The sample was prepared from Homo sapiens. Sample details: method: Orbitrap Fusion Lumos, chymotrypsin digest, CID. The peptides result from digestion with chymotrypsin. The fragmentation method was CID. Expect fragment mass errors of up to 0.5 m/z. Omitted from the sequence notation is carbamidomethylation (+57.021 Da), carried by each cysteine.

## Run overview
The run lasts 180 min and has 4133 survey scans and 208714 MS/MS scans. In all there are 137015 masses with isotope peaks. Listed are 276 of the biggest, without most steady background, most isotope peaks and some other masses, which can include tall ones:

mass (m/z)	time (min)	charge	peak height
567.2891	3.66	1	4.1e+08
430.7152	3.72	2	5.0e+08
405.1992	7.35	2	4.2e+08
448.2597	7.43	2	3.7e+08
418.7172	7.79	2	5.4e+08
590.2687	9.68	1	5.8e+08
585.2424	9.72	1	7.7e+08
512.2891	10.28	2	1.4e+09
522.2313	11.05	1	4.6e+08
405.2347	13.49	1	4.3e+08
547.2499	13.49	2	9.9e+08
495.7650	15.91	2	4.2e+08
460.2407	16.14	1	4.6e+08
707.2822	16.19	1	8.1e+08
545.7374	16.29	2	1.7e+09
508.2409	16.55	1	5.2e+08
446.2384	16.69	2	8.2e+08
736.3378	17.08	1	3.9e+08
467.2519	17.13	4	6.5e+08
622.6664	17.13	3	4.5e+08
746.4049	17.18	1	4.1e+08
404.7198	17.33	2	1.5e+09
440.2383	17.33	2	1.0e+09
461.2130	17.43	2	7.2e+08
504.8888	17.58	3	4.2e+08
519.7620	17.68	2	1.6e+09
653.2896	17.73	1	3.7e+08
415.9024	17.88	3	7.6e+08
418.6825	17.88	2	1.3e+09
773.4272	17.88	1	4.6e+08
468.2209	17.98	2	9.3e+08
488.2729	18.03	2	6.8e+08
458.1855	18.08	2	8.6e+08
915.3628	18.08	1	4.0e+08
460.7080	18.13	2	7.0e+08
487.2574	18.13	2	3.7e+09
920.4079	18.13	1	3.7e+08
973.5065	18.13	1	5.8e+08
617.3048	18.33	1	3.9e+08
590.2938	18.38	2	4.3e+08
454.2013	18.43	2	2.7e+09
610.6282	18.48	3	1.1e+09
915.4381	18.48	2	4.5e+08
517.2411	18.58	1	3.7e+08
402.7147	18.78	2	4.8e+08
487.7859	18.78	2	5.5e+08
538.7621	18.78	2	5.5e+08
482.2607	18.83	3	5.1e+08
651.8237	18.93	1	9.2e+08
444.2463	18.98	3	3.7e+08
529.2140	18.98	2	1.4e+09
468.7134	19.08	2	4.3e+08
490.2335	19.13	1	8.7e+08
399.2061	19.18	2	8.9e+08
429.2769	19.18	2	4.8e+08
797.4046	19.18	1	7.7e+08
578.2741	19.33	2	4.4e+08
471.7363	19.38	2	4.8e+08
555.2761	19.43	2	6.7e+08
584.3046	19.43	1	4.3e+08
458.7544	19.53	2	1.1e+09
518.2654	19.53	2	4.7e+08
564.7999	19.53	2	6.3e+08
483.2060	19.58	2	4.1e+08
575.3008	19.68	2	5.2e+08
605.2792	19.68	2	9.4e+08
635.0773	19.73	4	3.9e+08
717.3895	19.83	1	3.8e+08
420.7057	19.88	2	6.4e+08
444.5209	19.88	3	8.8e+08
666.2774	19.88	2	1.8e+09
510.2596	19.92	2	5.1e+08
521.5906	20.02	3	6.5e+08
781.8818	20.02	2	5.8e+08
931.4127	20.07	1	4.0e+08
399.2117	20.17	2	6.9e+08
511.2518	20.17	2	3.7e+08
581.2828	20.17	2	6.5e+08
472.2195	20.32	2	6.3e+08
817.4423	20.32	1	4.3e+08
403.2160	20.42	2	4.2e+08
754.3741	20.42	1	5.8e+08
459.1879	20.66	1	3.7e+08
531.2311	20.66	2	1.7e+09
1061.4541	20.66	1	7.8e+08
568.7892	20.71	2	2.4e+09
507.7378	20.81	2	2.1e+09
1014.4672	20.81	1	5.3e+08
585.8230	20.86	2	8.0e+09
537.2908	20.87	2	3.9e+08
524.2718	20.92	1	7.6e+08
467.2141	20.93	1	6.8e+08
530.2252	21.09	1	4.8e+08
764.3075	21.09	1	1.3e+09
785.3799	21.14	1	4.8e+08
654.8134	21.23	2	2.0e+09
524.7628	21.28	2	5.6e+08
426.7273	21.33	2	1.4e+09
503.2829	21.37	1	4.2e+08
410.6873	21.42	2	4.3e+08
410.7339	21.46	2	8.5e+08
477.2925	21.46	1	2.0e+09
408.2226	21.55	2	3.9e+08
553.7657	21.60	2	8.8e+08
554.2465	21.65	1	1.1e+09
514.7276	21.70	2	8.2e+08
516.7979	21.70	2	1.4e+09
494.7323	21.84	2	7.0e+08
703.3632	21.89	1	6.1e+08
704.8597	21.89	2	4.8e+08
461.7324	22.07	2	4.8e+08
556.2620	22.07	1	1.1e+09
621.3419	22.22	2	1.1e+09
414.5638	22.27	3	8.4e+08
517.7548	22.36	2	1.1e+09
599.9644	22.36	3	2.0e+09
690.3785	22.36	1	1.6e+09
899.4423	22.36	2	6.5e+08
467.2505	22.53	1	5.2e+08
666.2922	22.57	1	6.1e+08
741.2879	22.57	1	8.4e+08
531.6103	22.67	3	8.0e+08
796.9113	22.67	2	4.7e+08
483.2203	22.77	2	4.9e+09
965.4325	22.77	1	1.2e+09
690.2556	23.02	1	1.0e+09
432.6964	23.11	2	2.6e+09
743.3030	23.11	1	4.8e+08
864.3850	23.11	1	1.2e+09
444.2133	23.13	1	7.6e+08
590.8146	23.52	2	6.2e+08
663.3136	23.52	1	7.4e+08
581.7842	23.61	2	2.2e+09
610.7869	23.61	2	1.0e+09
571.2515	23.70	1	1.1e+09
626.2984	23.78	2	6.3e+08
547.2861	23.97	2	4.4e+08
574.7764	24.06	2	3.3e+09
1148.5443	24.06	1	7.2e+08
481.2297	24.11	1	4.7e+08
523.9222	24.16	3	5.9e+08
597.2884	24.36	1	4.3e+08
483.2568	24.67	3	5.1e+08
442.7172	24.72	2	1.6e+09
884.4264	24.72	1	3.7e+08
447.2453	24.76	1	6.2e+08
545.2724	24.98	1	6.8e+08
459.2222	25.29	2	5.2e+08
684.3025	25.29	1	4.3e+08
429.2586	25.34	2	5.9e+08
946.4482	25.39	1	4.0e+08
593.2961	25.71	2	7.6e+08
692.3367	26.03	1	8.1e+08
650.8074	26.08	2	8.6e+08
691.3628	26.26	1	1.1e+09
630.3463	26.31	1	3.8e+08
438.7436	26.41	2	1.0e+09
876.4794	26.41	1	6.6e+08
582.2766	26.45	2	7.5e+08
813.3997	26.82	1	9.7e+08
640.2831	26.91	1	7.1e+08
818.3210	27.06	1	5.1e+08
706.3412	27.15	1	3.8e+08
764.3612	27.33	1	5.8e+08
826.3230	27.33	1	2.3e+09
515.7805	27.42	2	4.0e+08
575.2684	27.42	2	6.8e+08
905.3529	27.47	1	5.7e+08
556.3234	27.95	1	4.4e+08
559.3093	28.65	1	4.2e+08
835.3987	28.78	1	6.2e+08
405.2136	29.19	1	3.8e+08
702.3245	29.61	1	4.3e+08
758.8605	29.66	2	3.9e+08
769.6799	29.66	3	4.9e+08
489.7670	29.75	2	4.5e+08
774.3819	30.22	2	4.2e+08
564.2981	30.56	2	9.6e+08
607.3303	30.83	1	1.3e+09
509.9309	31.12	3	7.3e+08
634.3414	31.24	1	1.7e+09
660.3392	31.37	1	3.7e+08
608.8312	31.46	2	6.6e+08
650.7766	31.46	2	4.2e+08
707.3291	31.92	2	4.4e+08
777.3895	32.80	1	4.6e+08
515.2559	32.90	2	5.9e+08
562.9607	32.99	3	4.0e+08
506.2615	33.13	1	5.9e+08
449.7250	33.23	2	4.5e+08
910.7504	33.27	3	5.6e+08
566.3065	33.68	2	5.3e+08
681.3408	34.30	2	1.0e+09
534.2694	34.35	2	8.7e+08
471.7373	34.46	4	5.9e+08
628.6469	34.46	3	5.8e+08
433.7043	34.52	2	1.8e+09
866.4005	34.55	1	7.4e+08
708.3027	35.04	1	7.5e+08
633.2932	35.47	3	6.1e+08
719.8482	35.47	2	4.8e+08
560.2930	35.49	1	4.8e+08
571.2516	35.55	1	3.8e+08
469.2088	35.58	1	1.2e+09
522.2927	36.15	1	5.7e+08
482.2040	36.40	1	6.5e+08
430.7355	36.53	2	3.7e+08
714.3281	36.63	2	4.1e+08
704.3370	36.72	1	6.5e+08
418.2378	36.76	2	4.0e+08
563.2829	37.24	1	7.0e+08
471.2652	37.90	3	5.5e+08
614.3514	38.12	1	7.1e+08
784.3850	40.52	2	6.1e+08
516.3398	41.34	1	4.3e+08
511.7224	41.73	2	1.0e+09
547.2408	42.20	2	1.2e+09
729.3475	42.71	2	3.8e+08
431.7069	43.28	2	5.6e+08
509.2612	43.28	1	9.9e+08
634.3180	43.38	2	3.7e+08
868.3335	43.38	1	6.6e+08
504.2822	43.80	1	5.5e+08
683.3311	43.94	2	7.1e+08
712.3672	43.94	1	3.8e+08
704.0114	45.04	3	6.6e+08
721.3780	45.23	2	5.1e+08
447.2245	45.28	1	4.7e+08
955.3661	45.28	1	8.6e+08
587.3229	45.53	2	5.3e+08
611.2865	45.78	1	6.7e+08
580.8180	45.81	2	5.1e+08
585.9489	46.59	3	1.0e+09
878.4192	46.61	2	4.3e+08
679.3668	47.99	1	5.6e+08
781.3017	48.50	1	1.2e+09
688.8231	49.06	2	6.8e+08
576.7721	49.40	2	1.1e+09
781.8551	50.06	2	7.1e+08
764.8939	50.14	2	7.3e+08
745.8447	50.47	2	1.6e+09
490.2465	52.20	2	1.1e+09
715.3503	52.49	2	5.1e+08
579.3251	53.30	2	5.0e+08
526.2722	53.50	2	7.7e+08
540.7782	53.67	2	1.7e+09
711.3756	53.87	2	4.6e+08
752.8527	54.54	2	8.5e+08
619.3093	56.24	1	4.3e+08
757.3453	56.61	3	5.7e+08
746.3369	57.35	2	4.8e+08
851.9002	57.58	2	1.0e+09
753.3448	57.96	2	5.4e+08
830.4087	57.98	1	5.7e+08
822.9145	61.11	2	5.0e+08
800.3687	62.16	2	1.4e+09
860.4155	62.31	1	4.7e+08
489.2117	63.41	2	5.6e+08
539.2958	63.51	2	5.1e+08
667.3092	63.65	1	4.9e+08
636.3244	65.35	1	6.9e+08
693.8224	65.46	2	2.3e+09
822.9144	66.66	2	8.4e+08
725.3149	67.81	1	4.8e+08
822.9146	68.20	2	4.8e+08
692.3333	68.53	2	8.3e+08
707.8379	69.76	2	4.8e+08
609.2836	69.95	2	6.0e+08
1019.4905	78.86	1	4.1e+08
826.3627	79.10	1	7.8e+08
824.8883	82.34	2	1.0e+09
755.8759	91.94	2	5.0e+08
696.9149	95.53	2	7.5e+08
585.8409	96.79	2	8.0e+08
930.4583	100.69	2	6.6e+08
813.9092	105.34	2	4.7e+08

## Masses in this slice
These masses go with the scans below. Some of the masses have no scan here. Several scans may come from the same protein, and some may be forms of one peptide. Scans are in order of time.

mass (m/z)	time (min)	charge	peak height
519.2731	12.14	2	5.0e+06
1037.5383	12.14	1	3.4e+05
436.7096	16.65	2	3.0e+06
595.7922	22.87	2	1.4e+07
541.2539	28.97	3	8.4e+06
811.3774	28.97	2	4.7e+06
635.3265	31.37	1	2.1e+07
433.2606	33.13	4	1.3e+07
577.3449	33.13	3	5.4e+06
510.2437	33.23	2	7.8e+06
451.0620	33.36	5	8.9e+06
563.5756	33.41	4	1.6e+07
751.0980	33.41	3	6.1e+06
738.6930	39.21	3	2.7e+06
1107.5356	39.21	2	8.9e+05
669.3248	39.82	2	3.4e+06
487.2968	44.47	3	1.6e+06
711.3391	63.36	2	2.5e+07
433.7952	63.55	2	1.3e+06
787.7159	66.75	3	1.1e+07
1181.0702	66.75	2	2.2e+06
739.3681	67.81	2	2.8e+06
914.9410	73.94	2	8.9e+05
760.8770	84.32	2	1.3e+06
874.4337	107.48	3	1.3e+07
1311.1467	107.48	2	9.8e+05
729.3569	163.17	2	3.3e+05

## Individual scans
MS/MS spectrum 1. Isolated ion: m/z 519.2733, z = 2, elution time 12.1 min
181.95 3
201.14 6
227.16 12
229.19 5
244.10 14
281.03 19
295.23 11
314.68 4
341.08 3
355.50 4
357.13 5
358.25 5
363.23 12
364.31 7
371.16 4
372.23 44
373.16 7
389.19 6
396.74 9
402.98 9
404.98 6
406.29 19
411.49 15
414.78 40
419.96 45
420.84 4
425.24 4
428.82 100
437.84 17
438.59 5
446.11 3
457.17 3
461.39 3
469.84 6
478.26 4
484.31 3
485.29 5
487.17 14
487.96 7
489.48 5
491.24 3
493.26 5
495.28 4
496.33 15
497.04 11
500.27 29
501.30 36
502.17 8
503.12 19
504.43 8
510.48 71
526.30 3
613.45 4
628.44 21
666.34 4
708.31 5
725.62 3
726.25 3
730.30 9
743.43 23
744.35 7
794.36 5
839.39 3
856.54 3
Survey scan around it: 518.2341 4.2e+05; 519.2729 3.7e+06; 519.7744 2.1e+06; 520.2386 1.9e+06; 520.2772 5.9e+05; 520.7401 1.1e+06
Annotation:
  295.23 y2 +LY
  666.34 y5 +KQD
  794.36 y6 +Q
  244.10 b2 +SR
  372.23 b3 +Q
  500.27 b4 +K
  628.44 b5 +Q
  743.43 b6 +D
  856.54 b7 +L
  428.82 b7++
  227.16 b2-NH3
  839.39 b7-NH3
  510.48 precursor-H2O++
  373.16 b3 isotope
  744.35 b6 isotope
Plausible peptides: {"SRQKQDLY": 0.95}

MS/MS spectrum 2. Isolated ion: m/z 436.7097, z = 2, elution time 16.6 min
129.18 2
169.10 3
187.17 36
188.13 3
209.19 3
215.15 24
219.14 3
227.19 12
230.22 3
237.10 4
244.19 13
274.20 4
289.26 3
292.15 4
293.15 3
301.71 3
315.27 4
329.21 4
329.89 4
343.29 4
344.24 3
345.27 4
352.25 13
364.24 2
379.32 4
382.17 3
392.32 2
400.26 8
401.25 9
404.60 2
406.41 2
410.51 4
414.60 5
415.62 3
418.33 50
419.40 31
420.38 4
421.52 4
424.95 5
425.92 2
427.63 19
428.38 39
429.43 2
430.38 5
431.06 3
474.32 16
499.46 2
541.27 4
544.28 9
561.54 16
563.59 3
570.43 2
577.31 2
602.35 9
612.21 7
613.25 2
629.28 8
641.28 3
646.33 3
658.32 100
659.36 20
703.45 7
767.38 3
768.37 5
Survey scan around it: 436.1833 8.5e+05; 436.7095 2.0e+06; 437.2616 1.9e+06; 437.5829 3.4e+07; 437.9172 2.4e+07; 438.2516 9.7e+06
Annotation:
  244.19 y2 +PK
  315.27 y3 +A
  544.28 y5 +DN
  658.32 y6 +N
  215.15 b2 +DV
  329.21 b3 +N
  629.28 b6 +DNA
  227.19 y2-NH3
  641.28 y6-NH3
  541.27 b5-NH3
  612.21 b6-NH3
  187.17 a2
  427.63 precursor-H2O++
  613.25 b6-NH3 isotope
  659.36 y6 isotope
Plausible peptides: {"DVNDNAPK": 0.99}

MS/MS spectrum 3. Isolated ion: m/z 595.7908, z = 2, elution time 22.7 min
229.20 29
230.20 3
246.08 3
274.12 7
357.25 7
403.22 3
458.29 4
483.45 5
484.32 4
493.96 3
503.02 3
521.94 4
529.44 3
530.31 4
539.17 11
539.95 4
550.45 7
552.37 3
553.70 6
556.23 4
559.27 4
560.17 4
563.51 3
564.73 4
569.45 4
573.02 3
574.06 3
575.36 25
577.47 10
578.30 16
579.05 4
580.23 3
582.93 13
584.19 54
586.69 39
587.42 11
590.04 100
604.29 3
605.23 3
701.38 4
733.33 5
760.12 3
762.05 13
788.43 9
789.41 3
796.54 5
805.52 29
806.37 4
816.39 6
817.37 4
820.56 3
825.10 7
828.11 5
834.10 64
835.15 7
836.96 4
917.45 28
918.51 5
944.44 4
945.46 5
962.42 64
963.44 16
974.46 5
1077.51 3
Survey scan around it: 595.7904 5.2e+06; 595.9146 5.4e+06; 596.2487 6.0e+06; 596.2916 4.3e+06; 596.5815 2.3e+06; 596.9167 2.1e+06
Annotation:
  229.20 y2 +PL
  357.25 y3 +K
  458.29 y4 +T
  701.38 y6 +DQ
  788.43 y7 +S
  917.45 y8 +E
  1077.51 y9 +C
  539.17 y9++
  274.12 b2 +IC
  403.22 b3 +E
  605.23 b5 +SD
  733.33 b6 +Q
  962.42 b8 +TK
  816.39 b7-H2O
  944.44 b8-H2O
  945.46 b8-NH3
  246.08 a2
  586.69 precursor-H2O++
  789.41 y7 isotope
  918.51 y8 isotope
  963.44 b8 isotope
Plausible peptides: {"ICESDQTKPL": 0.99}

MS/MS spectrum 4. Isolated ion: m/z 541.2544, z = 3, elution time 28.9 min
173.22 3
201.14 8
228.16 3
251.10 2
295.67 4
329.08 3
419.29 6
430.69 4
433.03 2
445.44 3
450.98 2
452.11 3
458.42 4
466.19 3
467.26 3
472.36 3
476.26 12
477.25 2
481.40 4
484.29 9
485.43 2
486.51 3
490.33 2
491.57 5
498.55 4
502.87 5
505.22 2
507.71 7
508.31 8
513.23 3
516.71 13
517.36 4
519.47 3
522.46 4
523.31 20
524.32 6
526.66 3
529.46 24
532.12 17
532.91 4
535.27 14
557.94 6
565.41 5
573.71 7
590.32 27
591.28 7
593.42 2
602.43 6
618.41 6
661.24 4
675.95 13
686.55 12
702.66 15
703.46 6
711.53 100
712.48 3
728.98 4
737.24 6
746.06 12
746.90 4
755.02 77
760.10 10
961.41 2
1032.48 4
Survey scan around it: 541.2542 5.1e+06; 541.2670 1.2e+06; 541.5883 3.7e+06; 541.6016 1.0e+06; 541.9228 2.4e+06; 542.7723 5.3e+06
Annotation:
  419.29 y3 +PRF
  476.26 y4 +G
  590.32 y5 +N
  661.24 y6 +A
  618.41 y11++
  675.95 y12++ +D
  711.53 y13++ +A
  755.02 y14++ +S
  201.14 b2 +IS
  961.41 b9
  481.40 b9++
  1032.48 b10 +A
  516.71 b10++
  573.71 b11++ +N
  728.98 b14++ +GPR
  746.06 y14-H2O++
  484.29 b5-H2O
  173.22 a2
  702.66 y13-H2O++ or y13-NH3++
  535.27 precursor-H2O+++
  477.25 y4 isotope
  485.43 b5-H2O isotope
  591.28 y5 isotope
Plausible peptides: {"ISADDKDDTANGPRF": 0.99}

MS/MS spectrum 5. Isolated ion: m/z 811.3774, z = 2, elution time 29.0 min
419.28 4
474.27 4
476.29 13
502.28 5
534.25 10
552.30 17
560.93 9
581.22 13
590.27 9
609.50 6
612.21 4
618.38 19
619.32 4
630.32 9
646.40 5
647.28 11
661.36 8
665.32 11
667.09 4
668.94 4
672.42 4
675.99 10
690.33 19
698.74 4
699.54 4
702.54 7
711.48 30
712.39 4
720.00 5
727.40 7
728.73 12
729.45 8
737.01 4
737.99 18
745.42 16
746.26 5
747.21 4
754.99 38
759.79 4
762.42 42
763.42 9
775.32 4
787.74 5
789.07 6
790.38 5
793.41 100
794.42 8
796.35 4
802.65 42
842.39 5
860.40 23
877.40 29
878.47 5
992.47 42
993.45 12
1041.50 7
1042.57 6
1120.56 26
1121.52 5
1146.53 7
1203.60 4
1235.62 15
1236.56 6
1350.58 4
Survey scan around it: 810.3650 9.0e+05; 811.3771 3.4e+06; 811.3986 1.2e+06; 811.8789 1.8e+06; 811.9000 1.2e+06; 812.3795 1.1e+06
Same neutral mass as scan 4, at another charge and at about the same time. Recurring here: that scan's y3, y4, y5, y6, y11++, y12++, y13++ and y14++.
Annotation:
  419.28 y3 +PRF
  476.29 y4 +G
  590.27 y5 +N
  661.36 y6 +A
  762.42 y7 +T
  877.40 y8 +D
  992.47 y9 +D
  1120.56 y10 +K
  560.93 y10++
  1235.62 y11 +D
  618.38 y11++
  1350.58 y12 +D
  675.99 y12++
  711.48 y13++ +A
  754.99 y14++ +S
  502.28 b5
  630.32 b6 +K
  860.40 b8 +DD
  1146.53 b11 +TAN
  1203.60 b12 +G
  727.40 b7-H2O
  842.39 b8-H2O
  474.27 a5
  745.42 b7 or y7-NH3
  802.65 precursor-H2O++
  763.42 y7 isotope
  878.47 y8 isotope
  993.45 y9 isotope
  1121.52 y10 isotope
  1236.56 y11 isotope
Plausible peptides: {"ISADDKDDTANGPRF": 0.99}

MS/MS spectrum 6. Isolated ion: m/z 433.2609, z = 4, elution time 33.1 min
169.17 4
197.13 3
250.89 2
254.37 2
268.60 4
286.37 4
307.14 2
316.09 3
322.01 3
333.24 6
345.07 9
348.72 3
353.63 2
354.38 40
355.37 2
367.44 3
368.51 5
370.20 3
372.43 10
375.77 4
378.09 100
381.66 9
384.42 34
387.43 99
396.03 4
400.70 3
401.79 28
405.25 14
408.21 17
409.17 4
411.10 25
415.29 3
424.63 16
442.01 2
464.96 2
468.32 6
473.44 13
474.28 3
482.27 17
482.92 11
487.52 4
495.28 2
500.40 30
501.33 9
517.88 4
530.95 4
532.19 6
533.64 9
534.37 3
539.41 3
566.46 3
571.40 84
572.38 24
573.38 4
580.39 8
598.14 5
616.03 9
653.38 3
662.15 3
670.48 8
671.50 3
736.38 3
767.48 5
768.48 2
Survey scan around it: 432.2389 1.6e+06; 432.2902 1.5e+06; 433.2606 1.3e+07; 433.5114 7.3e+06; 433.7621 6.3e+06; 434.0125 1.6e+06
Annotation:
  500.40 y4
  571.40 y5 +A
  670.48 y6 +V
  767.48 y7 +P
  384.42 y7++
  408.21 b3 +NRH
  736.38 b6 +QEA
  354.38 b9+++ +KVP
  580.39 b10++ +V
  616.03 b11++ +A
  411.10 b11+++
  473.44 b8-H2O++
  387.43 y3 or b10+++
  482.27 b8++ or y4-H2O
  409.17 b3 isotope
  501.33 y4 isotope
  572.38 y5 isotope
  671.50 y6 isotope
  768.48 y7 isotope
Plausible peptides: {"NRHQEAKVPVAIRVL": 0.99}

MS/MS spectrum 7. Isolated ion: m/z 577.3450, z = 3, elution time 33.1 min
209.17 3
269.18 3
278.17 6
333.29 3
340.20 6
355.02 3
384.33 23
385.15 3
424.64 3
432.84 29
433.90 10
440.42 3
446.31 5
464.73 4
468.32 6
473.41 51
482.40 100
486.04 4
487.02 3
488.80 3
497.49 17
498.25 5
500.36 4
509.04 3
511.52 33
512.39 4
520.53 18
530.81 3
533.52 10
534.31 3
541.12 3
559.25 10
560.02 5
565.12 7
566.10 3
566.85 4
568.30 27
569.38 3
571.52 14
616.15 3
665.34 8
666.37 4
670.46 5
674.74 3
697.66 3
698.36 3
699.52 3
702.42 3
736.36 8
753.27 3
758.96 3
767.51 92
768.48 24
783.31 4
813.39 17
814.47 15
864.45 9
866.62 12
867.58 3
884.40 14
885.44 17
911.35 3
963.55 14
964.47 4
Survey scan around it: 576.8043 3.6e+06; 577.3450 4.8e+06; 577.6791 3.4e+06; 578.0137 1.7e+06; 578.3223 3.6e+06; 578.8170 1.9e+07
Same neutral mass as scan 6, in a different charge state and at about the same time. Shared peaks include that scan's b6, y4, y6, y7 and y7++.
Annotation:
  500.36 y4
  670.46 y6 +VA
  767.51 y7 +P
  384.33 y7++
  866.62 y8 +V
  533.52 y10++ +AK
  665.34 b5
  736.36 b6 +A
  864.45 b7 +K
  432.84 b7++
  963.55 b8 +V
  530.81 b9++ +P
  473.41 b8-H2O++
  482.40 b8++ or y4-H2O
  666.37 b5 isotope
  768.48 y7 isotope
  867.58 y8 isotope
  964.47 b8 isotope
Plausible peptides: {"NRHQEAKVPVAIRVL": 0.99}

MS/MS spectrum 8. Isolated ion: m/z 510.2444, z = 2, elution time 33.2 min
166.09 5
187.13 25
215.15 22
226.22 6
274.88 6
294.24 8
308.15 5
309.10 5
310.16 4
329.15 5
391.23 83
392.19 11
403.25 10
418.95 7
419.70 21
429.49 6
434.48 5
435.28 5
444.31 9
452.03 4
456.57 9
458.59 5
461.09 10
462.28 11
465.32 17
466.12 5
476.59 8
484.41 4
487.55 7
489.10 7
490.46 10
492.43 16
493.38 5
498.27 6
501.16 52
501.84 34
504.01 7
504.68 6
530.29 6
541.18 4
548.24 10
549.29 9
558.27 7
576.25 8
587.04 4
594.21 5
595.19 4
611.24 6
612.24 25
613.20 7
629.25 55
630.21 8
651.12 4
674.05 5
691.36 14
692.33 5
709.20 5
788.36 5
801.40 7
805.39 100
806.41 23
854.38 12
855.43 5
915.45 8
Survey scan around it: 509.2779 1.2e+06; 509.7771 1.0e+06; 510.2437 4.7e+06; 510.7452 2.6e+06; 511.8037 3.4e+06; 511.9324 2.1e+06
Against scan 2, this peptide measures about 147.07 Da heavier. The peaks in common include that scan's b2, b3 and b6. Moved by the same mass: scan 2's y2 to 391.23 (y3 here), y3 to 462.28 (y4 here), y5 to 691.36 (y6 here), y6 to 805.39 (y7 here).
Annotation:
  166.09 y1 +F
  294.24 y2 +K
  391.23 y3 +P
  462.28 y4 +A
  576.25 y5 +N
  691.36 y6 +D
  805.39 y7 +N
  403.25 y7++
  215.15 b2 +DV
  329.15 b3 +N
  558.27 b5 +DN
  629.25 b6 +A
  854.38 b8 +PK
  788.36 y7-NH3
  541.18 b5-NH3
  611.24 b6-H2O
  612.24 b6-NH3
  709.20 b7-NH3
  187.13 a2
  501.16 precursor-H2O++
  392.19 y3 isotope
  613.20 b6-NH3 isotope
  630.21 b6 isotope
  692.33 y6 isotope
  806.41 y7 isotope
  855.43 b8 isotope
Plausible peptides: {"DVNDNAPKF": 0.99}

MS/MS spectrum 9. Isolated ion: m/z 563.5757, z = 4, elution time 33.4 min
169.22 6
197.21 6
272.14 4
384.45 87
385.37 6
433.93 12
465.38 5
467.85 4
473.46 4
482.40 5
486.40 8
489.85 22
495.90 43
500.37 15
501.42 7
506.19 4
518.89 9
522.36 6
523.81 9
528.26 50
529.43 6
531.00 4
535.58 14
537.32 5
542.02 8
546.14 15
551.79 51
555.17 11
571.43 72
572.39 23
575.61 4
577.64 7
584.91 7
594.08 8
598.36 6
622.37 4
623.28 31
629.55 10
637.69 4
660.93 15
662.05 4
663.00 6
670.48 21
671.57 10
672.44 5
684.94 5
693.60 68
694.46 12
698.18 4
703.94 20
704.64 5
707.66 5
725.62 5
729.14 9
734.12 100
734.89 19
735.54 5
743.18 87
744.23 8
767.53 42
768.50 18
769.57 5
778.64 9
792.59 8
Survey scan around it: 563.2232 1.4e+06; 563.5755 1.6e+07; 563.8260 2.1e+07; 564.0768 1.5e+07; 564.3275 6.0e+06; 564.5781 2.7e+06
Against scan 6, this peptide measures about 521.26 Da heavier. Shared peaks include that scan's y4, y5, y6, y7 and y7++. Shifted by that mass, divided by the ion's charge: that scan's b9+++ to 528.26 (b14+++ here).
Annotation:
  500.37 y4
  571.43 y5 +A
  670.48 y6 +V
  767.53 y7 +P
  384.45 y7++
  433.93 y8++ +V
  623.28 y16+++
  660.93 y17+++ +I
  703.94 y18+++ +E
  272.14 b3 +AAE
  522.36 b5 +IH
  792.59 b7 +NR
  629.55 b11++
  693.60 b12++ +K
  743.18 b13++ +V
  495.90 b13+++
  528.26 b14+++ +P
  482.40 y4-H2O
  734.12 b13-H2O++
  501.42 y4 isotope
  572.39 y5 isotope
  671.57 y6 isotope
  768.50 y7 isotope
Plausible peptides: {"AAEIHNRHQEAKVPVAIRVL": 0.99}

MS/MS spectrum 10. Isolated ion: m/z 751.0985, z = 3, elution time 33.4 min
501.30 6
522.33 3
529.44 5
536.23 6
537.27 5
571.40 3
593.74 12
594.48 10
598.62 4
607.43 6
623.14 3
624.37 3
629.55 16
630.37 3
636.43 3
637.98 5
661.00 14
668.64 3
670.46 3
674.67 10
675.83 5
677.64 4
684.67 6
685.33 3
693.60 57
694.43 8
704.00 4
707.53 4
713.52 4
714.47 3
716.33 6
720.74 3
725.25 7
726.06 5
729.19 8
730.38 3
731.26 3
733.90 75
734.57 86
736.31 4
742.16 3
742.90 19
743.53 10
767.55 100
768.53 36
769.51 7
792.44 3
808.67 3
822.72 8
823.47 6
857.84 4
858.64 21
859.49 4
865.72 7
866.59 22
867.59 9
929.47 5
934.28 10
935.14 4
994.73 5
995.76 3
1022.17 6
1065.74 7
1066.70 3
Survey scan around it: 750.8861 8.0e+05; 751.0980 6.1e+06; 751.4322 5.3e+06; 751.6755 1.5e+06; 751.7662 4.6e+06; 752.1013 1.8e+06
The same neutral mass as scan 9, in a different charge state and at about the same time. Shared peaks include that scan's b7, b11++, b12++, b13++, y5, y6, y7 and y17+++.
Annotation:
  571.40 y5
  670.46 y6 +V
  767.55 y7 +P
  866.59 y8 +V
  994.73 y9 +K
  1065.74 y10 +A
  934.28 y16++
  661.00 y17+++ +I
  522.33 b5
  636.43 b6 +N
  792.44 b7 +R
  929.47 b8 +H
  593.74 b10++ +QE
  629.55 b11++ +A
  693.60 b12++ +K
  742.90 b13++ +V
  674.67 b18+++
  733.90 b13-H2O++
  768.53 y7 isotope
  867.59 y8 isotope
  995.76 y9 isotope
  1066.70 y10 isotope
Plausible peptides: {"AAEIHNRHQEAKVPVAIRVL": 0.99}

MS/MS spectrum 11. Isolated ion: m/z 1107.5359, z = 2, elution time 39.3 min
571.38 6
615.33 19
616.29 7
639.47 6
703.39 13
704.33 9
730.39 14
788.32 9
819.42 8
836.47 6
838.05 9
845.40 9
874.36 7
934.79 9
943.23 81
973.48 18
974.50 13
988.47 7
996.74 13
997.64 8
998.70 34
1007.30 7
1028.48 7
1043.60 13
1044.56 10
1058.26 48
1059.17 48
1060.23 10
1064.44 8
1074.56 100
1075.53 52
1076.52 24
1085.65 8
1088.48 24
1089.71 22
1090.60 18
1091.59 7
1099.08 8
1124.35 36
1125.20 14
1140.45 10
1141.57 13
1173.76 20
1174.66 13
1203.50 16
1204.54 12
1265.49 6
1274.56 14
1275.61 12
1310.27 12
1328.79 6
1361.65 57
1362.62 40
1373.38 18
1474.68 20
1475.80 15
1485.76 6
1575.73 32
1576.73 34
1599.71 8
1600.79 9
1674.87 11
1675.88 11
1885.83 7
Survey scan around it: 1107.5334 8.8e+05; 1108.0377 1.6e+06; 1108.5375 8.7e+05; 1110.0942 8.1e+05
Annotation:
  615.33 y6
  730.39 y7 +D
  845.40 y8 +D
  973.48 y9 +K
  1088.48 y10 +D
  1203.50 y11 +D
  1274.56 y12 +A
  1361.65 y13 +S
  1474.68 y14 +I
  1575.73 y15 +T
  788.32 y15++
  1674.87 y16 +V
  838.05 y16++
  943.23 y18++ +PI
  1007.30 y19++ +Q
  639.47 b6
  1599.71 b15
  1885.83 b18 +TAN
  836.47 b8-NH3
  616.29 y6 isotope
  974.50 y9 isotope
  1204.54 y11 isotope
  1275.61 y12 isotope
  1362.62 y13 isotope
  1475.80 y14 isotope
  1576.73 y15 isotope
  1600.79 b15 isotope
  1675.88 y16 isotope
Plausible peptides: {"SNQPIVTISADDKDDTANGPR": 0.99}

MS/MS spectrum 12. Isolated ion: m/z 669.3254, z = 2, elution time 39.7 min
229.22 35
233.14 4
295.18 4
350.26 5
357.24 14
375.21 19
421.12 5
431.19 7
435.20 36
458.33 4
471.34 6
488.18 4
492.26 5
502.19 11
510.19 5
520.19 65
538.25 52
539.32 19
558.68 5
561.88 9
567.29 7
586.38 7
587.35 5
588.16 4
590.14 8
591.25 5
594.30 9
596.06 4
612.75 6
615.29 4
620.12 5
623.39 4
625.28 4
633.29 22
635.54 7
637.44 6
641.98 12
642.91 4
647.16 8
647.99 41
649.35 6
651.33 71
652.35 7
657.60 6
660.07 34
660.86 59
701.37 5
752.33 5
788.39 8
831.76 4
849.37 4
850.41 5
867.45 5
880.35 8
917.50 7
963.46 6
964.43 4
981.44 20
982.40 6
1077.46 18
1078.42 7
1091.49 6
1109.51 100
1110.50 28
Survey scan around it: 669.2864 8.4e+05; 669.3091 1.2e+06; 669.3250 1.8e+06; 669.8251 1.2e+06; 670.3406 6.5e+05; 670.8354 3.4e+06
Against scan 3, this peptide measures about 147.07 Da heavier. Shared peaks include scan 3's y2, y3, y4, y6, y7, y8 and y9. Shifted by that mass: scan 3's b2 to 421.12 (b3 here), b5 to 752.33 (b6 here), b6 to 880.35 (b7 here), b8 to 1109.51 (b9 here).
Annotation:
  229.22 y2 +PL
  357.24 y3 +K
  458.33 y4 +T
  586.38 y5 +Q
  701.37 y6 +D
  788.39 y7 +S
  917.50 y8 +E
  1077.46 y9 +C
  421.12 b3 +FIC
  752.33 b6 +ESD
  880.35 b7 +Q
  981.44 b8 +T
  1109.51 b9 +K
  963.46 b8-H2O
  1091.49 b9-H2O
  233.14 a2
  660.07 precursor-H2O++
  982.40 b8 isotope
  1078.42 y9 isotope
  1110.50 b9 isotope
Plausible peptides: {"FICESDQTKPL": 0.99}

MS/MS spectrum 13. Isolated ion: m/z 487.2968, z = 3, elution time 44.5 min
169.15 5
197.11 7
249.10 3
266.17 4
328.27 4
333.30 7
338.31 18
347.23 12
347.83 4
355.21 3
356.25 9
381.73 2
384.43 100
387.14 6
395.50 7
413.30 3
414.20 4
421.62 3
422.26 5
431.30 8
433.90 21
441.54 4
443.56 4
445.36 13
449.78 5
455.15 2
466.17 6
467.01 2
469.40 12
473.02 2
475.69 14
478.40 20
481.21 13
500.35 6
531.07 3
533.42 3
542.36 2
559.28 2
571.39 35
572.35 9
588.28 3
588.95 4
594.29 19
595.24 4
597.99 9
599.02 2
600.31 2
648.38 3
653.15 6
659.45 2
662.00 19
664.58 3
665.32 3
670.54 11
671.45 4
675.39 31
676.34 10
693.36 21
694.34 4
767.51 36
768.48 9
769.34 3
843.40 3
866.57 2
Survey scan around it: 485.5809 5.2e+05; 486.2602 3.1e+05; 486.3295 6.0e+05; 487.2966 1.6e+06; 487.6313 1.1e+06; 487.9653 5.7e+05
Relative to scan 7, the neutral mass is about 270.14 Da lighter. Recurring here: scan 7's y4, y6, y7, y7++, y8 and y10++. Shifted by that mass: that scan's b6 to 466.17 (b4 here), b7 to 594.29 (b5 here), b8 to 693.36 (b6 here).
Annotation:
  500.35 y4
  571.39 y5 +A
  670.54 y6 +V
  767.51 y7 +P
  384.43 y7++
  866.57 y8 +V
  433.90 y8++
  533.42 y10++ +AK
  356.25 y10+++
  597.99 y11++ +E
  662.00 y12++ +Q
  266.17 b2 +HQ
  466.17 b4 +EA
  594.29 b5 +K
  693.36 b6 +V
  347.23 b6++
  445.36 b8++ +PV
  249.10 b2-NH3
  675.39 b6-H2O
  338.31 b6-H2O++
  467.01 b4 isotope
  572.35 y5 isotope
  595.24 b5 isotope
  671.45 y6 isotope
  676.34 b6-H2O isotope
  694.34 b6 isotope
  768.48 y7 isotope
Plausible peptides: {"HQEAKVPVAIRVL": 0.99}

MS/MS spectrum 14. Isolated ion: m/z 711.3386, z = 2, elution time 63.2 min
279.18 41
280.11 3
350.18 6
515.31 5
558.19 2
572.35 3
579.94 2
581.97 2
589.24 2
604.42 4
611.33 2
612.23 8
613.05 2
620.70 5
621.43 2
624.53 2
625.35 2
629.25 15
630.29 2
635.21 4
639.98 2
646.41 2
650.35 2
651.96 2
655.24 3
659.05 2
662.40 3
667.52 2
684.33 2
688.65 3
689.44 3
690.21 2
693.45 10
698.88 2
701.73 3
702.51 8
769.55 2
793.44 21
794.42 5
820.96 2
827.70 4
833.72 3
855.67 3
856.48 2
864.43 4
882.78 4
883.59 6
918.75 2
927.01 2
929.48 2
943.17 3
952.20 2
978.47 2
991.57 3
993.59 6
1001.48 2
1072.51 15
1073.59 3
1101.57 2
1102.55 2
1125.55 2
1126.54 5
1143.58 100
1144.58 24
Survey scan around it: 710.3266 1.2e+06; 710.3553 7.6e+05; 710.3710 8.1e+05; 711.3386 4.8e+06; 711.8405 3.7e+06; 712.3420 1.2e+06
Against scan 8, the neutral mass is about 402.19 Da heavier. Recurring here: scan 8's b5 and b6. Moved by the same mass, divided by the ion's charge: scan 8's y3 to 793.44 (y7 here), y4 to 864.43 (y8 here), y5 to 978.47 (y9 here), y7++ to 604.42 (y11++ here).
Annotation:
  279.18 y2 +PY
  350.18 y3 +A
  793.44 y7
  864.43 y8 +A
  978.47 y9 +N
  604.42 y11++ +ND
  558.19 b5
  629.25 b6 +A
  1001.48 b9 +PKF
  1072.51 b10 +A
  1143.58 b11 +A
  612.23 b6-NH3
  1125.55 b11-H2O
  1126.54 b11-NH3
  702.51 precursor-H2O++
  613.05 b6-NH3 isotope
  630.29 b6 isotope
  794.42 y7 isotope
  1073.59 b10 isotope
  1144.58 b11 isotope
Plausible peptides: {"DVNDNAPKFAAPY": 0.99}

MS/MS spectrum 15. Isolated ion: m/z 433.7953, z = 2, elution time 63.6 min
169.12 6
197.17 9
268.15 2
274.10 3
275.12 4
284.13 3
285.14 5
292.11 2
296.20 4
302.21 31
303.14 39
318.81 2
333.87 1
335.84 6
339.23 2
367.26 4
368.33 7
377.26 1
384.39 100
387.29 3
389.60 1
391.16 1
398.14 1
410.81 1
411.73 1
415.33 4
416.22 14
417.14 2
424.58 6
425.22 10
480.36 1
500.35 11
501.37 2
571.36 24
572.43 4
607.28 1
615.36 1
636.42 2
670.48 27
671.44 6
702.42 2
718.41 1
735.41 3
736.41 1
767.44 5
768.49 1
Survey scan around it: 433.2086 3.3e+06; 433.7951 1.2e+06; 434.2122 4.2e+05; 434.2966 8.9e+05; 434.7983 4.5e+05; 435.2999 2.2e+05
Against scan 13, the neutral mass is about 593.29 Da lighter. The peaks in common include that scan's y4, y5, y6, y7 and y7++.
Annotation:
  387.29 y3 +RVL
  500.35 y4 +I
  571.36 y5 +A
  670.48 y6 +V
  335.84 y6++
  767.44 y7 +P
  384.39 y7++
  197.17 b2 +VP
  296.20 b3 +V
  367.26 b4 +A
  480.36 b5 +I
  636.42 b6 +R
  735.41 b7 +V
  169.12 a2
  339.23 a4
  501.37 y4 isotope
  572.43 y5 isotope
  671.44 y6 isotope
  736.41 b7 isotope
  768.49 y7 isotope
Plausible peptides: {"VPVAIRVL": 0.99}

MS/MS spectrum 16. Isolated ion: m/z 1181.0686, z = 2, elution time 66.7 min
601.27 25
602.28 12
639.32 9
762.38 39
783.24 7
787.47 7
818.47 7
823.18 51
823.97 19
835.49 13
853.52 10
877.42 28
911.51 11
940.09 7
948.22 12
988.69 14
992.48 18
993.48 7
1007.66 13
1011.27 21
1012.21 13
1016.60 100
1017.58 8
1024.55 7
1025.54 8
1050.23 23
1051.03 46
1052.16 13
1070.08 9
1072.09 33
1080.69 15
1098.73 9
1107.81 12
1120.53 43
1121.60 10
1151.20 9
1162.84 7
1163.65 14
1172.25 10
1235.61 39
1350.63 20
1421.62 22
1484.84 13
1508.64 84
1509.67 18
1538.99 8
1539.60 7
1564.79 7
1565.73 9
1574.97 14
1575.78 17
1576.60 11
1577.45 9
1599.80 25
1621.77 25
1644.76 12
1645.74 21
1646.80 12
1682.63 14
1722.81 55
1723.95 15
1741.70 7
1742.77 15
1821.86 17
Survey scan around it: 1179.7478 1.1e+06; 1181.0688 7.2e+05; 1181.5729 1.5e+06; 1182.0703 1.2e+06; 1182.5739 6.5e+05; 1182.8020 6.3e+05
Against scan 11, the neutral mass is about 147.07 Da heavier. Recurring here: scan 11's b6 and b15. Shifted by that mass: scan 11's y6 to 762.38 (y7 here), y7 to 877.42 (y8 here), y8 to 992.48 (y9 here), y9 to 1120.53 (y10 here), y10 to 1235.61 (y11 here).
Annotation:
  762.38 y7
  877.42 y8 +D
  992.48 y9 +D
  1120.53 y10 +K
  1235.61 y11 +D
  1350.63 y12 +D
  1421.62 y13 +A
  1508.64 y14 +S
  1621.77 y15 +I
  1722.81 y16 +T
  1821.86 y17 +V
  911.51 y17++
  1016.60 y19++ +PI
  1080.69 y20++ +Q
  639.32 b6
  853.52 b8 +TI
  1484.84 b14
  1599.80 b15 +D
  1007.66 y19-H2O++
  835.49 b8-H2O
  1172.25 precursor-H2O++
  1121.60 y10 isotope
  1509.67 y14 isotope
  1723.95 y16 isotope
Plausible peptides: {"SNQPIVTISADDKDDTANGPRF": 0.99}

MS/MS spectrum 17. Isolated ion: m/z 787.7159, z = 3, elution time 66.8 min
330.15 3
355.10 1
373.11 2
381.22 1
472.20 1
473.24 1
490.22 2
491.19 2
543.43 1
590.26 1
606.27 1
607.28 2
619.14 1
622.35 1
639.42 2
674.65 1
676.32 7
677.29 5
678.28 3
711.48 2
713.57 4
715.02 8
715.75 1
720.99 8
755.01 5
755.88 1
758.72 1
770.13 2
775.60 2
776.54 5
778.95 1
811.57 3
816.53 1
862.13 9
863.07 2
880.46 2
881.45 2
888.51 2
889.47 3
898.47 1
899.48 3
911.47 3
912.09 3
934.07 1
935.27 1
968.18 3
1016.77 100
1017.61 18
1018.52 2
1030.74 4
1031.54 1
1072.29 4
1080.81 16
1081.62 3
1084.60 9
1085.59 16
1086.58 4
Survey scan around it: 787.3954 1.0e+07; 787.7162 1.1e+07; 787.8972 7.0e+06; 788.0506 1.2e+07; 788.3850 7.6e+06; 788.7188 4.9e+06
The same neutral mass as scan 16, in a different charge state and at about the same time. The peaks in common include that scan's y17++, y19++ and y20++.
Annotation:
  755.01 y14++
  811.57 y15++ +I
  862.13 y16++ +T
  911.47 y17++ +V
  968.18 y18++ +I
  1016.77 y19++ +P
  1080.81 y20++ +Q
  720.99 y20+++
  330.15 b3 +SNQ
  715.02 y20-H2O+++ or y20-NH3+++
Plausible peptides: {"SNQPIVTISADDKDDTANGPRF": 0.90}

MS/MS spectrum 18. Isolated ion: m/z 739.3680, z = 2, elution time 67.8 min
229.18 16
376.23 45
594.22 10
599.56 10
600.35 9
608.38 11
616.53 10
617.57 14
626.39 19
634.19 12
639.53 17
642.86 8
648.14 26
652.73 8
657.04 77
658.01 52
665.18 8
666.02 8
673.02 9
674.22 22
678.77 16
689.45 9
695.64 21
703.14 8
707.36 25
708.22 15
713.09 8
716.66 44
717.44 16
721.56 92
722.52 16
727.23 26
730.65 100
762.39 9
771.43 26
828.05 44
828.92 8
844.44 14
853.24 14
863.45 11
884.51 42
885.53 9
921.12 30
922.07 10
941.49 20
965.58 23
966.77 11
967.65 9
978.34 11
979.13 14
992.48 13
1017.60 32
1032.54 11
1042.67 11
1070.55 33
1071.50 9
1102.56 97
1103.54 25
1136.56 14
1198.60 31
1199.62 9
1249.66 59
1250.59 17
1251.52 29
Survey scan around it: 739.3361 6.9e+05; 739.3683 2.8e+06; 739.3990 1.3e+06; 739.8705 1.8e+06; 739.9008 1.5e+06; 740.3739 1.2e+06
Annotation:
  594.22 y5
  707.36 y6 +L
  863.45 y7 +R
  992.48 y8 +E
  1136.56 y10 +GS
  1251.52 y11 +D
  626.39 y11++
  771.43 b7
  884.51 b8 +L
  941.49 b9 +G
  1070.55 b10 +E
  1198.60 b11 +Q
  657.04 b12++ +N
  730.65 precursor-H2O++
  708.22 y6 isotope
  885.53 b8 isotope
  1071.50 b10 isotope
  1199.62 b11 isotope
Plausible peptides: {"LLDGSERLGEQNF": 0.99}

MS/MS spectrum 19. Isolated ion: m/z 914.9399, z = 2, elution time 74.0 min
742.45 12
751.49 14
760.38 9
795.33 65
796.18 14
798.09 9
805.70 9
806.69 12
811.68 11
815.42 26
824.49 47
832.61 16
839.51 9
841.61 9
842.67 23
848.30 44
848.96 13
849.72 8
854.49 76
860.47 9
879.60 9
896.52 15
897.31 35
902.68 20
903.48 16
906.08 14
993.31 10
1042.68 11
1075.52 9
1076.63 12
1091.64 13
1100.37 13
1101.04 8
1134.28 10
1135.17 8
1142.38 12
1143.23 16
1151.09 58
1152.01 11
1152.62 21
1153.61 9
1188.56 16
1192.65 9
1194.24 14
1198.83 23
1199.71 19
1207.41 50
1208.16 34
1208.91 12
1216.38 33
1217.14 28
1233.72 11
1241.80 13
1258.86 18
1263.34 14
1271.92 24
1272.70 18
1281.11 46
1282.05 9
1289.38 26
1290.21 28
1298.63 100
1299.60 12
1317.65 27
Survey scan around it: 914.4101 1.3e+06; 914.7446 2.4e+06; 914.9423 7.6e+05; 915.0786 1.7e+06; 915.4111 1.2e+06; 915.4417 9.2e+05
Annotation:
  1091.64 y9
  1075.52 b10
  1188.56 b11 +L
  1317.65 b12 +E
  824.49 b15++ +TTQ
  906.08 precursor-H2O++
Plausible peptides: {"SHN[+0.9840]LTAIHEALETTQY": 0.50, "anything else": 0.50}

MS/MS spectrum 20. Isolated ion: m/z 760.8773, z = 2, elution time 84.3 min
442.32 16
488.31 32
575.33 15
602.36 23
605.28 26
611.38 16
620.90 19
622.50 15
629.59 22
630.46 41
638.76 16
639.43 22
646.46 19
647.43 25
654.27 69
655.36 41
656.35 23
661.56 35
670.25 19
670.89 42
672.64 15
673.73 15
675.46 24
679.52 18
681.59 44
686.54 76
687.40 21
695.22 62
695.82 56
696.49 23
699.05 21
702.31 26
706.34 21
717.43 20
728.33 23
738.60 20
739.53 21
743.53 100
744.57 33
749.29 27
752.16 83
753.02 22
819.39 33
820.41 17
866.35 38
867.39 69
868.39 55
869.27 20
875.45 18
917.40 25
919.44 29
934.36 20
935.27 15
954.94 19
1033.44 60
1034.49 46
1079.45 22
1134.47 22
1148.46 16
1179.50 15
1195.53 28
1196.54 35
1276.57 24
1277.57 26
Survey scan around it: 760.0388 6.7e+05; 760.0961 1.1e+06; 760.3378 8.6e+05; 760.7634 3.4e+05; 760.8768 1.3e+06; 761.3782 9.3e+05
Annotation:
  488.31 y5
  702.31 y7 +DV
  919.44 y9 +GC
  1079.45 y10 +C
  654.27 y12++ +KV
  442.32 b4
  602.36 b5 +C
  819.39 b7 +GC
  934.36 b8 +D
  1033.44 b9 +V
  1148.46 b10 +N[+0.9840]
  1276.57 b12 +GA
  917.40 b8-NH3
  752.16 precursor-H2O++
  820.41 b7 isotope
  935.27 b8 isotope
  1034.49 b9 isotope
Plausible peptides: {"TIKVCGCDVN[+0.9840]GALL": 0.98}

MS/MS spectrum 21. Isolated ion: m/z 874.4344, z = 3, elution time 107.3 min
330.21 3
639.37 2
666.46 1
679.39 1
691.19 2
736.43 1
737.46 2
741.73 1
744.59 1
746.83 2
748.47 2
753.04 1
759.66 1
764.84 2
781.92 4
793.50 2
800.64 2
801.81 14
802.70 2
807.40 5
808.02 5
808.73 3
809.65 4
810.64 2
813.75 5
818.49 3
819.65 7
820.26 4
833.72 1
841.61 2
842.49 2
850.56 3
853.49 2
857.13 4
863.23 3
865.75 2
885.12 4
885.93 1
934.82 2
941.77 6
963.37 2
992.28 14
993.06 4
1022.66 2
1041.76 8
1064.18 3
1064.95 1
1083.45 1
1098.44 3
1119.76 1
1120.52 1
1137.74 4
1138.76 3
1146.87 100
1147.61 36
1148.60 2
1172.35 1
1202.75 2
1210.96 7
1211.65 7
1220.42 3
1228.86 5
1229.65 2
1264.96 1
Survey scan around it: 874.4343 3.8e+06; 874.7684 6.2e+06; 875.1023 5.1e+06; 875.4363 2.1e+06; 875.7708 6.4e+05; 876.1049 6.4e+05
Relative to scan 17, this peptide measures about 260.16 Da heavier. Shared peaks include scan 17's b3. Shifted by that mass, divided by the ion's charge: that scan's y14++ to 885.12 (y16++ here), y15++ to 941.77 (y17++ here), y16++ to 992.28 (y18++ here), y17++ to 1041.76 (y19++ here), y19++ to 1146.87 (y21++ here).
Annotation:
  850.56 y7
  885.12 y16++
  941.77 y17++ +I
  992.28 y18++ +T
  1041.76 y19++ +V
  1146.87 y21++ +PI
  1210.96 y22++ +Q
  330.21 b3 +SNQ
  800.64 b15++
  1228.86 b23++
  801.81 y22-H2O+++ or y22-NH3+++
Plausible peptides: {"SNQPIVTISADDKDDTANGPRFIF": 0.99}

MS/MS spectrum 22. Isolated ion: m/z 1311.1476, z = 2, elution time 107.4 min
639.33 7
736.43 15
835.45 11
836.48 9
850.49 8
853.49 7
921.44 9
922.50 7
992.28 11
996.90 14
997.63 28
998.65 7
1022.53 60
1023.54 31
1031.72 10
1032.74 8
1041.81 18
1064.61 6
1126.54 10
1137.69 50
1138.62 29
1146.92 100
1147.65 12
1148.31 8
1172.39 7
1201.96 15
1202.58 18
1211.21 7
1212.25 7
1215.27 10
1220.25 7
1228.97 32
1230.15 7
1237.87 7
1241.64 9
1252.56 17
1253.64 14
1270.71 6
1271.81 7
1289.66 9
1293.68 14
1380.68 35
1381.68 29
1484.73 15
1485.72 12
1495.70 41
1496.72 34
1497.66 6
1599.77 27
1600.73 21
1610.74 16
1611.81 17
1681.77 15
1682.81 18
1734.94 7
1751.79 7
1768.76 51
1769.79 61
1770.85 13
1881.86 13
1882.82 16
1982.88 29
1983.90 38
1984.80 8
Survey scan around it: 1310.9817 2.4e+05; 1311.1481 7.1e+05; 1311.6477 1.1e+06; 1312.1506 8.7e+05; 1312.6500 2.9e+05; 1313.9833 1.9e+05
Same neutral mass as scan 21, in a different charge state and at about the same time. The peaks in common include scan 21's y7, y18++, y19++ and y21++.
Annotation:
  736.43 y6
  850.49 y7 +N
  921.44 y8 +A
  1022.53 y9 +T
  1137.69 y10 +D
  1252.56 y11 +D
  1380.68 y12 +K
  1495.70 y13 +D
  1610.74 y14 +D
  1681.77 y15 +A
  1768.76 y16 +S
  1881.86 y17 +I
  1982.88 y18 +T
  992.28 y18++
  1041.81 y19++ +V
  1146.92 y21++ +PI
  639.33 b6
  853.49 b8 +TI
  1126.54 b11 +SAD
  1241.64 b12 +D
  1484.73 b14 +KD
  1599.77 b15 +D
  1751.79 y16-NH3
  835.45 b8-H2O
  1682.81 b16-H2O
  1023.54 y9 isotope
  1138.62 y10 isotope
  1253.64 y11 isotope
  1381.68 y12 isotope
  1485.72 b14 isotope
  1496.72 y13 isotope
  1600.73 b15 isotope
  1611.81 y14 isotope
  1769.79 y16 isotope
  1882.82 y17 isotope
  1983.90 y18 isotope
Plausible peptides: {"SNQPIVTISADDKDDTANGPRFIF": 0.99}

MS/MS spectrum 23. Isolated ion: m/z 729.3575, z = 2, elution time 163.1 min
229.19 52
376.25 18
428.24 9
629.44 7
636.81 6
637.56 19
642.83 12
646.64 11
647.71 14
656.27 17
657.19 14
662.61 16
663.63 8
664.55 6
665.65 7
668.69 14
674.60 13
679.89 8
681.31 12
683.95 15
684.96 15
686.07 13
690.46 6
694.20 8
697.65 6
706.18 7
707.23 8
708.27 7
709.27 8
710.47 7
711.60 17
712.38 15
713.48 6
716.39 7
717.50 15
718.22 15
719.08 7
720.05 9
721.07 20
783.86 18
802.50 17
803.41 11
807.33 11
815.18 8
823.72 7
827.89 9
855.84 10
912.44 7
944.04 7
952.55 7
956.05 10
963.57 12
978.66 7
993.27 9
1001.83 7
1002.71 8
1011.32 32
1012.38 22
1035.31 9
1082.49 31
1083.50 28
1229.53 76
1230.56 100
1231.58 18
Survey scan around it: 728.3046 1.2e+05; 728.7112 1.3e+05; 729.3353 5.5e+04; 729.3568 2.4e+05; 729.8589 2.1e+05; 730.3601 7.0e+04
Annotation:
  229.19 y2 +PL
  376.25 y3 +F
  802.50 y7
  656.27 b7
  912.44 b9 +QQ
  1011.32 b10 +V
  1082.49 b11 +A
  1229.53 b12 +F
  803.41 y7 isotope
  1012.38 b10 isotope
Plausible peptides: {"[-17.0265]-QFGGPGEQQVAFPL": 0.90}

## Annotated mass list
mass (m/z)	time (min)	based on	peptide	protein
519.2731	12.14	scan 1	SRQKQDLY	CDH11
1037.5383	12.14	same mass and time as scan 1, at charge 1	SRQKQDLY	CDH11
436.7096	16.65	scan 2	DVNDNAPK	CDH11
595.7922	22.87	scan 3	ICESDQTKPL	CDH11
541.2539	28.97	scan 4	ISADDKDDTANGPRF	CDH11
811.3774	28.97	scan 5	ISADDKDDTANGPRF	CDH11
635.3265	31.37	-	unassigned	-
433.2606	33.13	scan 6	NRHQEAKVPVAIRVL	CDH11
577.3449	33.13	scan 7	NRHQEAKVPVAIRVL	CDH11
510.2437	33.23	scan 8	DVNDNAPKF	CDH11
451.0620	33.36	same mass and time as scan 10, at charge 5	AAEIHNRHQEAKVPVAIRVL	CDH11
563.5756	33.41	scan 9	AAEIHNRHQEAKVPVAIRVL	CDH11
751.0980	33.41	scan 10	AAEIHNRHQEAKVPVAIRVL	CDH11
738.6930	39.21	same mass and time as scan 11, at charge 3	SNQPIVTISADDKDDTANGPR	CDH11
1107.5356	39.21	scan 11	SNQPIVTISADDKDDTANGPR	CDH11
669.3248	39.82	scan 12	FICESDQTKPL	CDH11
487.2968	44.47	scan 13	HQEAKVPVAIRVL	CDH11
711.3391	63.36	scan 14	DVNDNAPKFAAPY	CDH11
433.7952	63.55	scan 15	VPVAIRVL	CDH11
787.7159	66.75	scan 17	SNQPIVTISADDKDDTANGPRF	CDH11
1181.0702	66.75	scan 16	SNQPIVTISADDKDDTANGPRF	CDH11
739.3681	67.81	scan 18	LLDGSERLGEQNF	COL6A2
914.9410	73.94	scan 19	SHN[+0.9840]LTAIHEALETTQY (uncertain)	COL6A2, if the peptide is right
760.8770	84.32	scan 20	TIKVCGCDVN[+0.9840]GALL	CDH11
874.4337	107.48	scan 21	SNQPIVTISADDKDDTANGPRFIF	CDH11
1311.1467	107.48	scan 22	SNQPIVTISADDKDDTANGPRFIF	CDH11
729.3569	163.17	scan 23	[-17.0265]-QFGGPGEQQVAFPL	COL6A2

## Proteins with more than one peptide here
- Scans 1, 2, 3, 4, 5, 6, 7, 8, 9, 10, 11, 12, 13, 14, 15, 16, 17, 20, 21 and 22: 15 peptides of Cadherin-11 (CDH11, P55287). These scans cover residues 460-492, 495-529, 561-568 and 589-602 of its 796 residues.
- Scans 18 and 23: 2 peptides of Collagen alpha-2(VI) chain (COL6A2, P12110). These scans cover residues 837-849 and 881-894 of its 1019 residues. Scan 19 may belong here too.